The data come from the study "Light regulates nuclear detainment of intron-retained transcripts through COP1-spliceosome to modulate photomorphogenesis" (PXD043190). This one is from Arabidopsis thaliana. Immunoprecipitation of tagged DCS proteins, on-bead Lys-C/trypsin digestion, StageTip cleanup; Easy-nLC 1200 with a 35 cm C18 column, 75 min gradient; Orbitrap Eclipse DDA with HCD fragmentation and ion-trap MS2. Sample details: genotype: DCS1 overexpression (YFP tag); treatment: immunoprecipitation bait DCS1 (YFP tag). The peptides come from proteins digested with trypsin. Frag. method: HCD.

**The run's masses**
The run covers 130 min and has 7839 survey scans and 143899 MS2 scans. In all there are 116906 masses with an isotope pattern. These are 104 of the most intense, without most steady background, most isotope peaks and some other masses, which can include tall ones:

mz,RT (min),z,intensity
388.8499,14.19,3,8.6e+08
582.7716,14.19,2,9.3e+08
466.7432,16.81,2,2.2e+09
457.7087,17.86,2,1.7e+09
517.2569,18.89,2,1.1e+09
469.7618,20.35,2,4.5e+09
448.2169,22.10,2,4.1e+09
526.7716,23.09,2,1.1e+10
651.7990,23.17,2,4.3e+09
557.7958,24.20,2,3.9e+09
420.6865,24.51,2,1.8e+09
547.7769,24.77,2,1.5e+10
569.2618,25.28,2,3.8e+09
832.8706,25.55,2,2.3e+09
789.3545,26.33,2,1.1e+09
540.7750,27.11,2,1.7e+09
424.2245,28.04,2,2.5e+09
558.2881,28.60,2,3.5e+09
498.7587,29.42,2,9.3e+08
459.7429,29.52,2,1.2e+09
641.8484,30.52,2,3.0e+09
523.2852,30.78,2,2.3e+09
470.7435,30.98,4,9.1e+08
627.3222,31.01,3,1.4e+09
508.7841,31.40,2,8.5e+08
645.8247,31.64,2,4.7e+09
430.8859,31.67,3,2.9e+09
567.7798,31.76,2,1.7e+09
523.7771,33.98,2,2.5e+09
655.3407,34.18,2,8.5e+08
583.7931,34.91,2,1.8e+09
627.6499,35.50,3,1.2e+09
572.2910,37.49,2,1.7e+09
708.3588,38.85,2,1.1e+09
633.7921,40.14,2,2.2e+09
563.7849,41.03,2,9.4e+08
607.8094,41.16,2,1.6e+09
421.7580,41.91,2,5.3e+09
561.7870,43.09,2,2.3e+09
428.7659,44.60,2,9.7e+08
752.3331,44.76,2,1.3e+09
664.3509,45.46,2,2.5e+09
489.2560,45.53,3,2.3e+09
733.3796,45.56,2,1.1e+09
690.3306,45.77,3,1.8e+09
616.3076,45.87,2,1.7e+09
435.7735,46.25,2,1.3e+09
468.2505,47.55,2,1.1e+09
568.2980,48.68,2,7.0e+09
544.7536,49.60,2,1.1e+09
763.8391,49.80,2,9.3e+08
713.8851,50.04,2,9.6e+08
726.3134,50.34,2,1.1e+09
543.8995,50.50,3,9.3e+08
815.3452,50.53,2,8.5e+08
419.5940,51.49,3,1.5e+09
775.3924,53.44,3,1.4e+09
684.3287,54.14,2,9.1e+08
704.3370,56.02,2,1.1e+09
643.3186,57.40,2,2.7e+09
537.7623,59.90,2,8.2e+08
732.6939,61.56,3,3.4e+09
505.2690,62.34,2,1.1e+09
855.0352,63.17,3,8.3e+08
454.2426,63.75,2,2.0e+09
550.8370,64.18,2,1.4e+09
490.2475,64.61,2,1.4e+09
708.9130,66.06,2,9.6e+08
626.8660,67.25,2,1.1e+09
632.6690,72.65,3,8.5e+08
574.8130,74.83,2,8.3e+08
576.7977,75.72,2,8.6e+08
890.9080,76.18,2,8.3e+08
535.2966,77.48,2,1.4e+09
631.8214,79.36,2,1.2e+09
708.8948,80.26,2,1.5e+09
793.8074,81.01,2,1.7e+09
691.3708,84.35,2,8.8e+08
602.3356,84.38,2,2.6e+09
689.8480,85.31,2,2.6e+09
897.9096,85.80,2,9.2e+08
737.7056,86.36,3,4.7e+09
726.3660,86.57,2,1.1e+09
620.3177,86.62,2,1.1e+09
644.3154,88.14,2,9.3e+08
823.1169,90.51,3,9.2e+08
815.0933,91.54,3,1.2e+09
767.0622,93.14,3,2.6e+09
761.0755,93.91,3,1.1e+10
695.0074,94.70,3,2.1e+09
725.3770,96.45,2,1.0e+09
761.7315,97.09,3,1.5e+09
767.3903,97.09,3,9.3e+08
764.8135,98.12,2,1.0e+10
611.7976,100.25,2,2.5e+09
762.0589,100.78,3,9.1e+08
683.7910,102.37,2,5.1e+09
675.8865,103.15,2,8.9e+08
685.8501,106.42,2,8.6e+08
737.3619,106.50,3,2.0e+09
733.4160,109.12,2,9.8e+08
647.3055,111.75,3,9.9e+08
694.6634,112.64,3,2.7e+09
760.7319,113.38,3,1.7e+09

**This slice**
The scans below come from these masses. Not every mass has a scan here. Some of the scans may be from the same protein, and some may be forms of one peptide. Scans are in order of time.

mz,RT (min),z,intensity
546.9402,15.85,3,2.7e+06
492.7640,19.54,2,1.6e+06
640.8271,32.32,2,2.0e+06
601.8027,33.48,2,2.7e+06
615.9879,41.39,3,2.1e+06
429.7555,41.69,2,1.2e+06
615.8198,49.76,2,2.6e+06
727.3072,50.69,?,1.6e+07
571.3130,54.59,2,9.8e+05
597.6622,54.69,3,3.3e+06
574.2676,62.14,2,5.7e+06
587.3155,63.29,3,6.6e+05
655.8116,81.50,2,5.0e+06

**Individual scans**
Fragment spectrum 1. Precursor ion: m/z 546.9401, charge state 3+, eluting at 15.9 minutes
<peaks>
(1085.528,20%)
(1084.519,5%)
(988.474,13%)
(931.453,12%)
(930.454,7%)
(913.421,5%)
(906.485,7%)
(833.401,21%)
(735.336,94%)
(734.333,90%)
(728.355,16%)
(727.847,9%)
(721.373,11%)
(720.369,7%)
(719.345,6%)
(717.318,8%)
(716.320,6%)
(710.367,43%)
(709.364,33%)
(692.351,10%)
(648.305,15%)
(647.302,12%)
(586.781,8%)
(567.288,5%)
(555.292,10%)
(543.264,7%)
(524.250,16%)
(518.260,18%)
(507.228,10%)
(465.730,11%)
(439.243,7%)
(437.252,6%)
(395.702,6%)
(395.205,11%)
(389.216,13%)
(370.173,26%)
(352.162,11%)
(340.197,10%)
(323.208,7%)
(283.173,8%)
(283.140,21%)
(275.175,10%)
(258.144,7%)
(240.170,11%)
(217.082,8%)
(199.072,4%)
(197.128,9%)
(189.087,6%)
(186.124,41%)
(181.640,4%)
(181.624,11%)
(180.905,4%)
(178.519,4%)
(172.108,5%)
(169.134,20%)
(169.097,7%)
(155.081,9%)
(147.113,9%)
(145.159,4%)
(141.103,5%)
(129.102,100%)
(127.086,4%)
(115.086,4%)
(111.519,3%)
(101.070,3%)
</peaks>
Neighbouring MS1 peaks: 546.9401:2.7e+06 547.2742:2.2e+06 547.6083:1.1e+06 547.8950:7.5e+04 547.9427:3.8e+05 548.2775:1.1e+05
Leading candidate: GKPGQSPGPVSEENQK
Probability: 99%
Protein: Protein REDUCED CHLOROPLAST COVERAGE 2 (REC2, F4JKH6)
Interpreted peaks: 101.070 Imm-Q; 129.102 y1-18; 147.113 y1; 169.097 b2-17; 186.124 b2; 258.144 y2-17; 275.175 y2; 283.140 int(PGQ); 340.197 b4; 370.173 int(PGQS); 389.216 y3; 465.730 y8(2+); 518.260 y4; 524.250 int(PGQSPG); 555.292 b6; 647.302 y5; 709.364 b8; 716.320 y6-18; 734.333 y6; 833.401 y7; 913.421 y8-17; 930.454 y8; 1084.519 y10

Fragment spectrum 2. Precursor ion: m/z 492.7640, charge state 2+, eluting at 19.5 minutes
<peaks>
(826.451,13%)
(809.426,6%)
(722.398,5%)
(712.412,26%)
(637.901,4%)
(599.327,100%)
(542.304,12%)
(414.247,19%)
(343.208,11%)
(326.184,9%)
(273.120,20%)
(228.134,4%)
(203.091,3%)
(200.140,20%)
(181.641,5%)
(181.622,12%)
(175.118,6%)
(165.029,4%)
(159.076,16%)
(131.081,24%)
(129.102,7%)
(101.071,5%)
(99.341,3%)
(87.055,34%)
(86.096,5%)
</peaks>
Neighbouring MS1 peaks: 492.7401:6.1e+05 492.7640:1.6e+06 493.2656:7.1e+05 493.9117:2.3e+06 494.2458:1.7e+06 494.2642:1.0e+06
Leading candidate: SANLGQAPAR
Probability: 99%
Protein: Acetyl-CoA acetyltransferase 2 (ACCT2, Q8S4Y1)
Interpreted peaks: 86.096 Imm-L/I; 87.055 Imm-N; 101.071 Imm-Q; 131.081 a2; 159.076 b2; 175.118 y1; 200.140 int(NL-28); 228.134 int(NL); 273.120 b3; 326.184 y3-17; 343.208 y3; 414.247 y4; 542.304 y5; 599.327 y6; 712.412 y7; 809.426 y8-17; 826.451 y8

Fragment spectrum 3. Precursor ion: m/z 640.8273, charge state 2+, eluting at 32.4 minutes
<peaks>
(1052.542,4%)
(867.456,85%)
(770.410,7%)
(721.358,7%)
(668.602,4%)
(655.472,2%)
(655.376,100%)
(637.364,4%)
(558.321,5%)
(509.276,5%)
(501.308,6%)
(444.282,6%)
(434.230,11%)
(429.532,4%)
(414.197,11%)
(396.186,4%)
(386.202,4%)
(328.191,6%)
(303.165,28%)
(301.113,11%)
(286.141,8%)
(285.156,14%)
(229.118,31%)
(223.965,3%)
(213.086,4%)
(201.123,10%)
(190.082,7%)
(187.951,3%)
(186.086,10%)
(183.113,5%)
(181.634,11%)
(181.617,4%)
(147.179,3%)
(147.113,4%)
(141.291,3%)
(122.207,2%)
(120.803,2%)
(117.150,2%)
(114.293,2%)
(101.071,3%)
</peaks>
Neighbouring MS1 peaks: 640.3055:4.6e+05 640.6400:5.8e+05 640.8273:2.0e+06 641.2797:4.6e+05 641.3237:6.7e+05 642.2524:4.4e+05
Leading candidate: IDGQPDPGGPTVK
Probability: 99%
Protein: UPF0603 protein At1g54780, chloroplastic (At1g54780, Q9ZVL6)
Interpreted peaks: 101.071 Imm-Q; 147.113 y1; 186.086 int(GQ); 201.123 a2; 213.086 int(PD); 229.118 b2; 286.141 b3; 301.113 int(DGQ); 328.191 y7(2+); 386.202 a4; 396.186 b4-18; 414.197 b4; 434.230 y9(2+); 444.282 y4; 501.308 y5; 558.321 y6; 637.364 y7-18; 655.376 y7; 770.410 y8; 867.456 y9; 1052.542 y11

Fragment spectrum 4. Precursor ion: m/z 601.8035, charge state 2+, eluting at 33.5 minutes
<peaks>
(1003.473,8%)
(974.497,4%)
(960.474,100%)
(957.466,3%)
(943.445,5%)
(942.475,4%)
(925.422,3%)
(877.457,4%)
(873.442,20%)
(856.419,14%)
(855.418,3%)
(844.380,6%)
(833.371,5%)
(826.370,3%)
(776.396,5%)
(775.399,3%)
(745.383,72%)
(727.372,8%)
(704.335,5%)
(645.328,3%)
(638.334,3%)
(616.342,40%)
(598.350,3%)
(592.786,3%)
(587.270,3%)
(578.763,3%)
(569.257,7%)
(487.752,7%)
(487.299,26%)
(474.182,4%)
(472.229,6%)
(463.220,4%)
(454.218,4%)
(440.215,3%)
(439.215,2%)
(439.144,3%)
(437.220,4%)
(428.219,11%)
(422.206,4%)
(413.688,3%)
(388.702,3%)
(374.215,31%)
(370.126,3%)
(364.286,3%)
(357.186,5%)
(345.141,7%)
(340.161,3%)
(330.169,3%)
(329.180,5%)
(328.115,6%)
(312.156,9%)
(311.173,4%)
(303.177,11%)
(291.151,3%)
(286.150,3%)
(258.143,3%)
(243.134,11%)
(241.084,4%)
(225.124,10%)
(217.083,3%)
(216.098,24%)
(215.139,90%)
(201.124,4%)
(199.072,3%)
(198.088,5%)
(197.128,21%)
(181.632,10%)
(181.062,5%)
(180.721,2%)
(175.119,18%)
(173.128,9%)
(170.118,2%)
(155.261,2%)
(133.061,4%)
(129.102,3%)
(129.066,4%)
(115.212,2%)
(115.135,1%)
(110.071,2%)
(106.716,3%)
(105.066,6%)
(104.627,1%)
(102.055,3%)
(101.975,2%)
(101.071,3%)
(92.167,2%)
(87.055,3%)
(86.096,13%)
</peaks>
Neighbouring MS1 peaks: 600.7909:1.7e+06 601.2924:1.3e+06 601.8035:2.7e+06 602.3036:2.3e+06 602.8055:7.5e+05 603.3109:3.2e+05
Leading candidate: EISQEELAQR
Probability: 99%
Protein: Protein REDUCED CHLOROPLAST COVERAGE 2 (REC2, F4JKH6)
Interpreted peaks: 86.096 Imm-L/I; 101.071 Imm-Q; 102.055 a1; 173.128 int(IS-28); 175.119 y1; 198.088 int(SQ-18); 201.124 int(IS); 215.139 a2; 216.098 int(SQ); 225.124 b2-18; 243.134 b2; 286.150 y2-17; 303.177 y2; 311.173 int(ISQ-18); 312.156 b3-18; 329.180 int(ISQ); 330.169 b3; 345.141 int(SQE); 357.186 y3-17; 374.215 y3; 428.219 y7-18(2+); 437.220 y7(2+); 440.215 b4-18; 472.229 y8-17(2+); 474.182 int(SQEE); 487.299 y4; 569.257 b5-18; 587.270 b5; 616.342 y5; 727.372 y6-18; 745.383 y6; 856.419 y7-17; 873.442 y7; 943.445 y8-17; 960.474 y8

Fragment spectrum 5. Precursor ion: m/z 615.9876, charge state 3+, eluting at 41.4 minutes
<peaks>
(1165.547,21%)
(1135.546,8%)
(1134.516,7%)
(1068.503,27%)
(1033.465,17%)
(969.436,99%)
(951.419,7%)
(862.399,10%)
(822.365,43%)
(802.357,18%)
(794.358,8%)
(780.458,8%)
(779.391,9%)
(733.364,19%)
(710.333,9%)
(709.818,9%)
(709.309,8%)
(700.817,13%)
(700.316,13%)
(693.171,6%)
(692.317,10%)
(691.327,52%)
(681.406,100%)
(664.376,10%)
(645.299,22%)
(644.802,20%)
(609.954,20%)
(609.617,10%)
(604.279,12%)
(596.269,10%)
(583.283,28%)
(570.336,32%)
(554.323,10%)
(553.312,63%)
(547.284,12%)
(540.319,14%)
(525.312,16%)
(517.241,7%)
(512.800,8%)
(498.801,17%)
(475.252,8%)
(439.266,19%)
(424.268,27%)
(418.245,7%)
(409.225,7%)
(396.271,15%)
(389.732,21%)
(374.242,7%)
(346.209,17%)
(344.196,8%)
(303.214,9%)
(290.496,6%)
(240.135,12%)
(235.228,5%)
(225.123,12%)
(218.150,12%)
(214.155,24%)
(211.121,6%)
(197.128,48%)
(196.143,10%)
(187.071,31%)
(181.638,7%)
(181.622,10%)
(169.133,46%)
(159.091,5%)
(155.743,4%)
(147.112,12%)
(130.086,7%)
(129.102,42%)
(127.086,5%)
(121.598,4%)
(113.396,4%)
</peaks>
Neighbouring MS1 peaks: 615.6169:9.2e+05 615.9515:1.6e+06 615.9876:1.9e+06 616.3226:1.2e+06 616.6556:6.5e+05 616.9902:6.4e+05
Leading candidate: RAPVEKPVFMSEEGAAK
Probability: 99%
Protein: Protein LPA2 (LPA2, F4KDA6)
Interpreted peaks: 129.102 y1-18; 130.086 y1-17; 147.112 y1; 169.133 int(PV-28); 187.071 int(EG); 197.128 int(PV); 211.121 b2-17; 218.150 y2; 344.196 int(PVF); 346.209 y4; 389.732 b7(2+); 396.271 a4; 424.268 b4; 439.266 b8(2+); 475.252 y5; 512.800 b9(2+); 525.312 a5; 553.312 b5; 583.283 y11(2+); 664.376 b6-17; 681.406 b6; 691.327 y7; 779.391 b14(2+); 822.365 y8; 951.419 y9-18; 969.436 y9; 1068.503 y10; 1165.547 y11

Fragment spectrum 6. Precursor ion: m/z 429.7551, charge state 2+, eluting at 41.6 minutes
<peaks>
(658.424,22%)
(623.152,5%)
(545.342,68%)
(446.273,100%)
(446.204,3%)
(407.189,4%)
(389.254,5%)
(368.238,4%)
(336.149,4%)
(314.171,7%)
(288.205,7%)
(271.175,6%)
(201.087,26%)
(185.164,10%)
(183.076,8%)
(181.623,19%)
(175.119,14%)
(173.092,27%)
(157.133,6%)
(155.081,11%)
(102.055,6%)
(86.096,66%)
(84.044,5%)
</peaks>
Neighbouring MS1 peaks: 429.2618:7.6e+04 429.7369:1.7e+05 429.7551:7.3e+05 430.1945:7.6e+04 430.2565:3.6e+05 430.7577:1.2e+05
Leading candidate: EALVGTLR
Probability: 85%
Competing matches: EALSGLLR - 10%
Different peptides fit this precursor.
Protein: Costars family protein At4g33640 (At4g33640, Q8LBN7)
Interpreted peaks under the best match: 84.044 Imm-E-18; 86.096 Imm-L/I; 102.055 a1; 173.092 a2; 175.119 y1; 183.076 b2-18; 201.087 b2; 271.175 y2-17; 288.205 y2; 314.171 b3; 389.254 y3; 446.273 y4; 545.342 y5; 658.424 y6

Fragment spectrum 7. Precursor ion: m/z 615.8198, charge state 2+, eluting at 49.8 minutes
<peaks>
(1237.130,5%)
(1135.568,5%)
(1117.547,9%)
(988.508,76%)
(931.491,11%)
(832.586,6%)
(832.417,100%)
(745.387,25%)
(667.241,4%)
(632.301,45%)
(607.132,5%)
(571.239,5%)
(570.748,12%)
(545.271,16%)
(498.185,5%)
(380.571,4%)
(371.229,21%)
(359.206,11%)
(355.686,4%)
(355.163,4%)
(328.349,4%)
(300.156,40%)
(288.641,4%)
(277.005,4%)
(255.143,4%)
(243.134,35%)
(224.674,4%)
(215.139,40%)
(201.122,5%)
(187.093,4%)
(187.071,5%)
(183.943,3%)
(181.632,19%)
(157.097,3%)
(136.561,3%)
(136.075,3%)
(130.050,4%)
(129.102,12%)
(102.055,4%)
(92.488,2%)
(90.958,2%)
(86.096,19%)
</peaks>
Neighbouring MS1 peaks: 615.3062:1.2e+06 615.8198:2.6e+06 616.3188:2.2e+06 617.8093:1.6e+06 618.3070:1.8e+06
Leading candidate: LEGVSLSGESPR
Probability: 99%
Protein: Photolyase/cryptochrome alpha/beta domain-containing protein (C24_LOCUS19173, A0A5S9XVP4)
Interpreted peaks: 86.096 Imm-L/I; 102.055 Imm-E; 129.102 int(GV-28); 157.097 int(GV); 187.071 int(EG); 201.122 int(SL); 215.139 a2; 243.134 b2; 255.143 y2-17; 300.156 b3; 359.206 y3; 545.271 y5; 632.301 y6; 745.387 y7; 832.417 y8; 931.491 y9; 988.508 y10; 1117.547 y11

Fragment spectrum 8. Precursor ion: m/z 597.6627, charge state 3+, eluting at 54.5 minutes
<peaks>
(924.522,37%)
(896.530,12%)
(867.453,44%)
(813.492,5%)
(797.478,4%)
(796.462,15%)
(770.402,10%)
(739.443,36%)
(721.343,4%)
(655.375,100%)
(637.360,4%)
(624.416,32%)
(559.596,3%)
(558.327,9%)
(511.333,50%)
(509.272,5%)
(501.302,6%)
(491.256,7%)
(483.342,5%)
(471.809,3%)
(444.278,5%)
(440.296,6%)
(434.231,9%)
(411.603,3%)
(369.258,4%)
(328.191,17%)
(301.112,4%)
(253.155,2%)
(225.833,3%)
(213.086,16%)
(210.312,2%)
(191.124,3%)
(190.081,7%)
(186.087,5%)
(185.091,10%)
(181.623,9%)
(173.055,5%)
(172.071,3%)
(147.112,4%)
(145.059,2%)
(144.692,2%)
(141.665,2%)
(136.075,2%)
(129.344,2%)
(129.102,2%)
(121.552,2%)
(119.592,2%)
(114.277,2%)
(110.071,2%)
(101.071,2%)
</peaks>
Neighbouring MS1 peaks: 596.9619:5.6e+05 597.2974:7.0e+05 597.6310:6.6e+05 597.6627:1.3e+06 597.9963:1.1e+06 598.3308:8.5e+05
Relative to scan 3, this peptide measures about 510.33 Da heavier. Recurring here: scan 3's y4, y5, y6, y7, y7(2+), y8, y9 and y9(2+). Shifted by that mass: scan 3's b2 to 739.443 (b7 here), b3 to 796.462 (b8 here), b4 to 924.522 (b9 here).
Leading candidate: RLVAAIDGQPDPGGPTVK
Probability: 99%
Protein: UPF0603 protein At1g54780, chloroplastic (At1g54780, Q9ZVL6)
Interpreted peaks: 101.071 Imm-Q; 129.102 y1-18; 145.059 int(DG-28); 147.112 y1; 173.055 int(DG); 185.091 int(PD-28); 186.087 int(GQ); 213.086 int(PD); 301.112 int(DGQ); 328.191 y7(2+); 369.258 b3; 434.231 y9(2+); 440.296 b4; 444.278 y4; 483.342 a5; 501.302 y5; 509.272 int(PGGPTV); 511.333 b5; 558.327 y6; 624.416 b6; 637.360 y7-18; 655.375 y7; 739.443 b7; 770.402 y8; 796.462 b8; 867.453 y9; 896.530 a9; 924.522 b9

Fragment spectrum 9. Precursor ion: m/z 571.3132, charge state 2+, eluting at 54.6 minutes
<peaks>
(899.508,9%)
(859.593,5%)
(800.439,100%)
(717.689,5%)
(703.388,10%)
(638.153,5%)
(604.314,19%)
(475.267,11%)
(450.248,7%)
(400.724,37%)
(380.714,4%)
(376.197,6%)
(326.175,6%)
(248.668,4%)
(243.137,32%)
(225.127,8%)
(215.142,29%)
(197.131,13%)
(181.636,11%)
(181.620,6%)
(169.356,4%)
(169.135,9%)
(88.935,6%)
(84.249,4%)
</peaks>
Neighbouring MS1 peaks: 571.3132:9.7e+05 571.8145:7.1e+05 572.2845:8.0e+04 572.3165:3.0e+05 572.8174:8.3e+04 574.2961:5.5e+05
Leading candidate: EIVPVEVSGGR
Probability: 99%
Protein: Acetyl-CoA acetyltransferase 2 (ACCT2, Q8S4Y1)
Interpreted peaks: 169.135 int(VP-28); 197.131 int(VP); 215.142 a2; 225.127 b2-18; 243.137 b2; 326.175 int(PVE); 376.197 y4; 400.724 y8(2+); 475.267 y5; 604.314 y6; 703.388 y7; 800.439 y8; 899.508 y9

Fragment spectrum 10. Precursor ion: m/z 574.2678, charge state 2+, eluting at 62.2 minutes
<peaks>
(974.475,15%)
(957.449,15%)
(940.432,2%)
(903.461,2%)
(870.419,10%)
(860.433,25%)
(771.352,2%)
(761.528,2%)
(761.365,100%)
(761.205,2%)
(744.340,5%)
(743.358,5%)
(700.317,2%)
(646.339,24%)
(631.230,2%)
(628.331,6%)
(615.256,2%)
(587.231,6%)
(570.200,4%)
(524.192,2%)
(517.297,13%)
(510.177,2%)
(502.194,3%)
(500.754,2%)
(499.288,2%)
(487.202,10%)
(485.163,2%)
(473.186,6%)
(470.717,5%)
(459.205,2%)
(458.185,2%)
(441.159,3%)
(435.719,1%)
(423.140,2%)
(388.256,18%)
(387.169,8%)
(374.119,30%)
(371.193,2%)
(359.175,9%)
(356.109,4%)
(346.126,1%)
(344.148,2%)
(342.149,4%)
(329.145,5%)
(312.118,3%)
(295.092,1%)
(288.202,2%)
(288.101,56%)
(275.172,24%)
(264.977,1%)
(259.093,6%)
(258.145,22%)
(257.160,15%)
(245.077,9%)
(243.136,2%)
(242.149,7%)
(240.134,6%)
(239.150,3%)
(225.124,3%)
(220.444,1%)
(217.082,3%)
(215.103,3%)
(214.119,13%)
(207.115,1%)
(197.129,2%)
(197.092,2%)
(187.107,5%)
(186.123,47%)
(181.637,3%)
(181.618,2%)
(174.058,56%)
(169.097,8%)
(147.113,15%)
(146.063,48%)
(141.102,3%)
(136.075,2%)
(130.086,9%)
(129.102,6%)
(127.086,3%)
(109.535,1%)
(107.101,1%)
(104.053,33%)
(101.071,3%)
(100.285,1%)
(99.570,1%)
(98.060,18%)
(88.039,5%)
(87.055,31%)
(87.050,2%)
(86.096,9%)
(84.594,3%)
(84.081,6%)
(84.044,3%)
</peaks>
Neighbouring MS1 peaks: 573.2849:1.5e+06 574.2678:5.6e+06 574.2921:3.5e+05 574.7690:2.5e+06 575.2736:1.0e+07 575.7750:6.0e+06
Leading candidate: [+42.0106]-MNVDEEIQK
Probability: 99%
Protein: Costars family protein At4g33640 (At4g33640, Q8LBN7)
Interpreted peaks: 84.044 Imm-E-18; 84.081 Imm-K-17; 86.096 Imm-L/I; 87.055 Imm-N; 88.039 Imm-D; 101.071 Imm-Q; 104.053 Imm-M; 129.102 y1-18; 130.086 y1-17; 146.063 a1; 147.113 y1; 174.058 b1; 186.123 int(NV-28); 187.107 int(VD-28); 214.119 int(NV); 215.103 int(VD); 217.082 int(DE-28); 242.149 int(IQ); 245.077 int(DE); 257.160 y2-18; 258.145 y2-17; 259.093 int(EE); 275.172 y2; 288.101 b2; 329.145 int(NVD); 356.109 int(DEE-18); 359.175 a3; 371.193 int(EIQ); 374.119 int(DEE); 387.169 b3; 388.256 y3; 458.185 int(NVDE); 473.186 int(VDEE); 485.163 b4-17; 487.202 int(DEEI); 499.288 y4-18; 502.194 b4; 517.297 y4; 628.331 y5-18; 631.230 b5; 646.339 y5; 743.358 y6-18; 744.340 y6-17; 761.365 y6; 860.433 y7; 957.449 y8-17; 974.475 y8

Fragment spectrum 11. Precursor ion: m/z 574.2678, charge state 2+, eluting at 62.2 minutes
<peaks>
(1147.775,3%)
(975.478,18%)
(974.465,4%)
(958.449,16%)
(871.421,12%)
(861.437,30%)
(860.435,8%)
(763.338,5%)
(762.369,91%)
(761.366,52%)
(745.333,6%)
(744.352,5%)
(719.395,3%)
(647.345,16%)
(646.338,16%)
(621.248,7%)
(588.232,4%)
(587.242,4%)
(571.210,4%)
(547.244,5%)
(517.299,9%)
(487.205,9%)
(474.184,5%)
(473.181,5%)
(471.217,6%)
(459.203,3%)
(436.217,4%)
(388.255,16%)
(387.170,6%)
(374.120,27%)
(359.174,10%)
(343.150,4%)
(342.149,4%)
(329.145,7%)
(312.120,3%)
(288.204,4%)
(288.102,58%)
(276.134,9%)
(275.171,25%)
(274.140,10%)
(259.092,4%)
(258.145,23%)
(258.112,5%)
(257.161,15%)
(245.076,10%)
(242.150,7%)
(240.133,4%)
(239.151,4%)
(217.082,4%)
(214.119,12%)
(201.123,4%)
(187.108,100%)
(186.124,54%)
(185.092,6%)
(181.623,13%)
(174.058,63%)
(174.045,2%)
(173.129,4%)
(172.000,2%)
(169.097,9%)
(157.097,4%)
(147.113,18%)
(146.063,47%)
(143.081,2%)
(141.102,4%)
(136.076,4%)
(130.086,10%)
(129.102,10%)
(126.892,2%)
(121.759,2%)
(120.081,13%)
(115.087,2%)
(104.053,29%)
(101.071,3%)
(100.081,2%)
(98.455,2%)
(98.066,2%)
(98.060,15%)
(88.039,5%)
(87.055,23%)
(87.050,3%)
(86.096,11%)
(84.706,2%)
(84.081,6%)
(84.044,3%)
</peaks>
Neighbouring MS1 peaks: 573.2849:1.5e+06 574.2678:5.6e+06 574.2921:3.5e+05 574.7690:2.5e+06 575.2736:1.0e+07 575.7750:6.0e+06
The same precursor as scan 10 and at about the same time. Recurring here: scan 10's b3, y1, y2, y3, y4, y5, y6 and y7.
Leading candidate: [+42.0106]-MNVDEEIQK
Probability: 99%
Protein: Costars family protein At4g33640 (At4g33640, Q8LBN7)
Interpreted peaks: 84.044 Imm-E-18; 84.081 Imm-K-17; 86.096 Imm-L/I; 87.055 Imm-N; 88.039 Imm-D; 101.071 Imm-Q; 104.053 Imm-M; 129.102 y1-18; 130.086 y1-17; 146.063 a1; 147.113 y1; 174.058 b1; 257.161 y2-18; 258.145 y2-17; 275.171 y2; 288.102 b2; 329.145 int(NVD); 359.174 a3; 374.120 int(DEE); 387.170 b3; 388.255 y3; 487.205 int(DEEI); 517.299 y4; 646.338 y5; 761.366 y6; 860.435 y7

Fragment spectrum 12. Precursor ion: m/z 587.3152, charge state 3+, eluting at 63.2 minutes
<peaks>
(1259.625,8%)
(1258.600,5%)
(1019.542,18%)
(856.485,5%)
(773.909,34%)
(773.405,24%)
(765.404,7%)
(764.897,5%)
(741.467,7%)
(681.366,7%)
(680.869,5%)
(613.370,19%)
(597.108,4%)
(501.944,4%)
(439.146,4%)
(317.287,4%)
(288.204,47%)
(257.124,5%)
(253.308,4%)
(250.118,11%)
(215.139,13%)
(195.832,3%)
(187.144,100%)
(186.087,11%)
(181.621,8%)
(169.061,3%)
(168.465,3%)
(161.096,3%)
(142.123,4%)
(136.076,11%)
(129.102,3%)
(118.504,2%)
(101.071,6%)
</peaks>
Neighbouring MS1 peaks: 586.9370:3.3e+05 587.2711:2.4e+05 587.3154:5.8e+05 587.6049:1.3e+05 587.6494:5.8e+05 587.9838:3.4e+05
Leading candidate: TIGQANGVYDKPLDLR
Probability: 90%
Protein: Thylakoid lumenal 17.4 kDa protein, chloroplastic (TL17, P81760)
Interpreted peaks: 101.071 Imm-Q; 136.076 Imm-Y; 186.087 int(GQ); 187.144 a2; 215.139 b2; 257.124 int(GQA); 288.204 y2; 613.370 y5; 680.869 y12(2+); 681.366 y12(2+) isotope; 741.467 y6; 764.897 y14-17(2+); 765.404 y14-17(2+) isotope; 773.405 y14(2+); 773.909 y14(2+) isotope; 856.485 y7; 1019.542 y8

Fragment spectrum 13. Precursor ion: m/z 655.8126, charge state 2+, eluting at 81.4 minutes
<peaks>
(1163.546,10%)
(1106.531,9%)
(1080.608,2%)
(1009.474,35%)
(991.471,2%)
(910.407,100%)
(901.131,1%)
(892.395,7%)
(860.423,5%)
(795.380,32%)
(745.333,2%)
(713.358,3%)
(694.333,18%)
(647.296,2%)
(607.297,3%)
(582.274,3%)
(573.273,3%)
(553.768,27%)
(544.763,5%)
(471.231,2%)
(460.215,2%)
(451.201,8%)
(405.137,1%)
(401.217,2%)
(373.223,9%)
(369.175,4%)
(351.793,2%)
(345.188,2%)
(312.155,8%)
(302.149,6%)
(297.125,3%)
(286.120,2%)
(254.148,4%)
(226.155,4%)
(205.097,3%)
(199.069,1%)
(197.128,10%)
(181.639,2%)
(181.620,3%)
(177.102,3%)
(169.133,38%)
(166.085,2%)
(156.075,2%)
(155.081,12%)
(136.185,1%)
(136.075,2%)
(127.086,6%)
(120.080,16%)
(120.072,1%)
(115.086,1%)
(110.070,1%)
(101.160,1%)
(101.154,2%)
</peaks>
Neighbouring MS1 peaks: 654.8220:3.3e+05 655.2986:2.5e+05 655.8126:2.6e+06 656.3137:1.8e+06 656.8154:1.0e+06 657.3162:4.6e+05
Leading candidate: FGPVDTSRPGMF
Probability: 99%
Protein: Acyl-CoA-binding domain-containing protein 6 (ACBP6, P57752)
Interpreted peaks: 120.080 Imm-F; 127.086 int(GP-28); 155.081 int(GP); 166.085 y1; 169.133 int(PV-28); 177.102 a2; 197.128 int(PV); 205.097 b2; 254.148 int(GPV); 286.120 int(PGM); 297.125 y2; 302.149 b3; 312.155 int(PVD); 345.188 int(TSR); 369.175 int(GPVD); 373.223 a4; 401.217 b4; 451.201 y4; 460.215 int(DTSR); 544.763 y10-18(2+); 553.768 y10(2+); 573.273 b11(2+); 582.274 y11(2+); 607.297 y5; 647.296 precursor-17(2+); 694.333 y6; 795.380 y7; 860.423 b8; 892.395 y8-18; 910.407 y8; 991.471 y9-18; 1009.474 y9; 1106.531 y10; 1163.546 y11

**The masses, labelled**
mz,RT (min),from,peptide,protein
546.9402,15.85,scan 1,GKPGQSPGPVSEENQK,REC2
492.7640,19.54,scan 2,SANLGQAPAR,ACCT2
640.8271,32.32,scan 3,IDGQPDPGGPTVK,At1g54780
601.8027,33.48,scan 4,EISQEELAQR,REC2
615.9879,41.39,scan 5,RAPVEKPVFMSEEGAAK,LPA2
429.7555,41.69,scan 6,EALVGTLR,At4g33640
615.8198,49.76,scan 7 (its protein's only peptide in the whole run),LEGVSLSGESPR,Photolyase/cryptochrome alpha/beta domain-containing protein (A0A5S9XVP4) (rests on one peptide)
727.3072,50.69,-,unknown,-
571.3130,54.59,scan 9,EIVPVEVSGGR,ACCT2
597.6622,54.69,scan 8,RLVAAIDGQPDPGGPTVK,At1g54780
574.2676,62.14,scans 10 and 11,[+42.0106]-MNVDEEIQK,At4g33640
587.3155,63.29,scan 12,TIGQANGVYDKPLDLR,TL17
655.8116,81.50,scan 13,FGPVDTSRPGMF,ACBP6

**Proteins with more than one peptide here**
- Scans 1 and 4: 2 peptides of Protein REDUCED CHLOROPLAST COVERAGE 2 (REC2, F4JKH6). These scans cover residues 448-457 and 1169-1184 of its 1819 residues.
- Scans 2 and 9: 2 peptides of Acetyl-CoA acetyltransferase 2 (ACCT2, Q8S4Y1). These scans cover residues 67-76 and 207-217 of its 403 residues.
- Scans 3 and 8: 2 peptides of UPF0603 protein At1g54780, chloroplastic (At1g54780, Q9ZVL6). These scans cover residues 221-238 of its 285 residues.
- Scans 6, 10 and 11: 2 peptides of Costars family protein At4g33640 (At4g33640, Q8LBN7). These scans cover residues 1-9 and 44-51 of its 95 residues.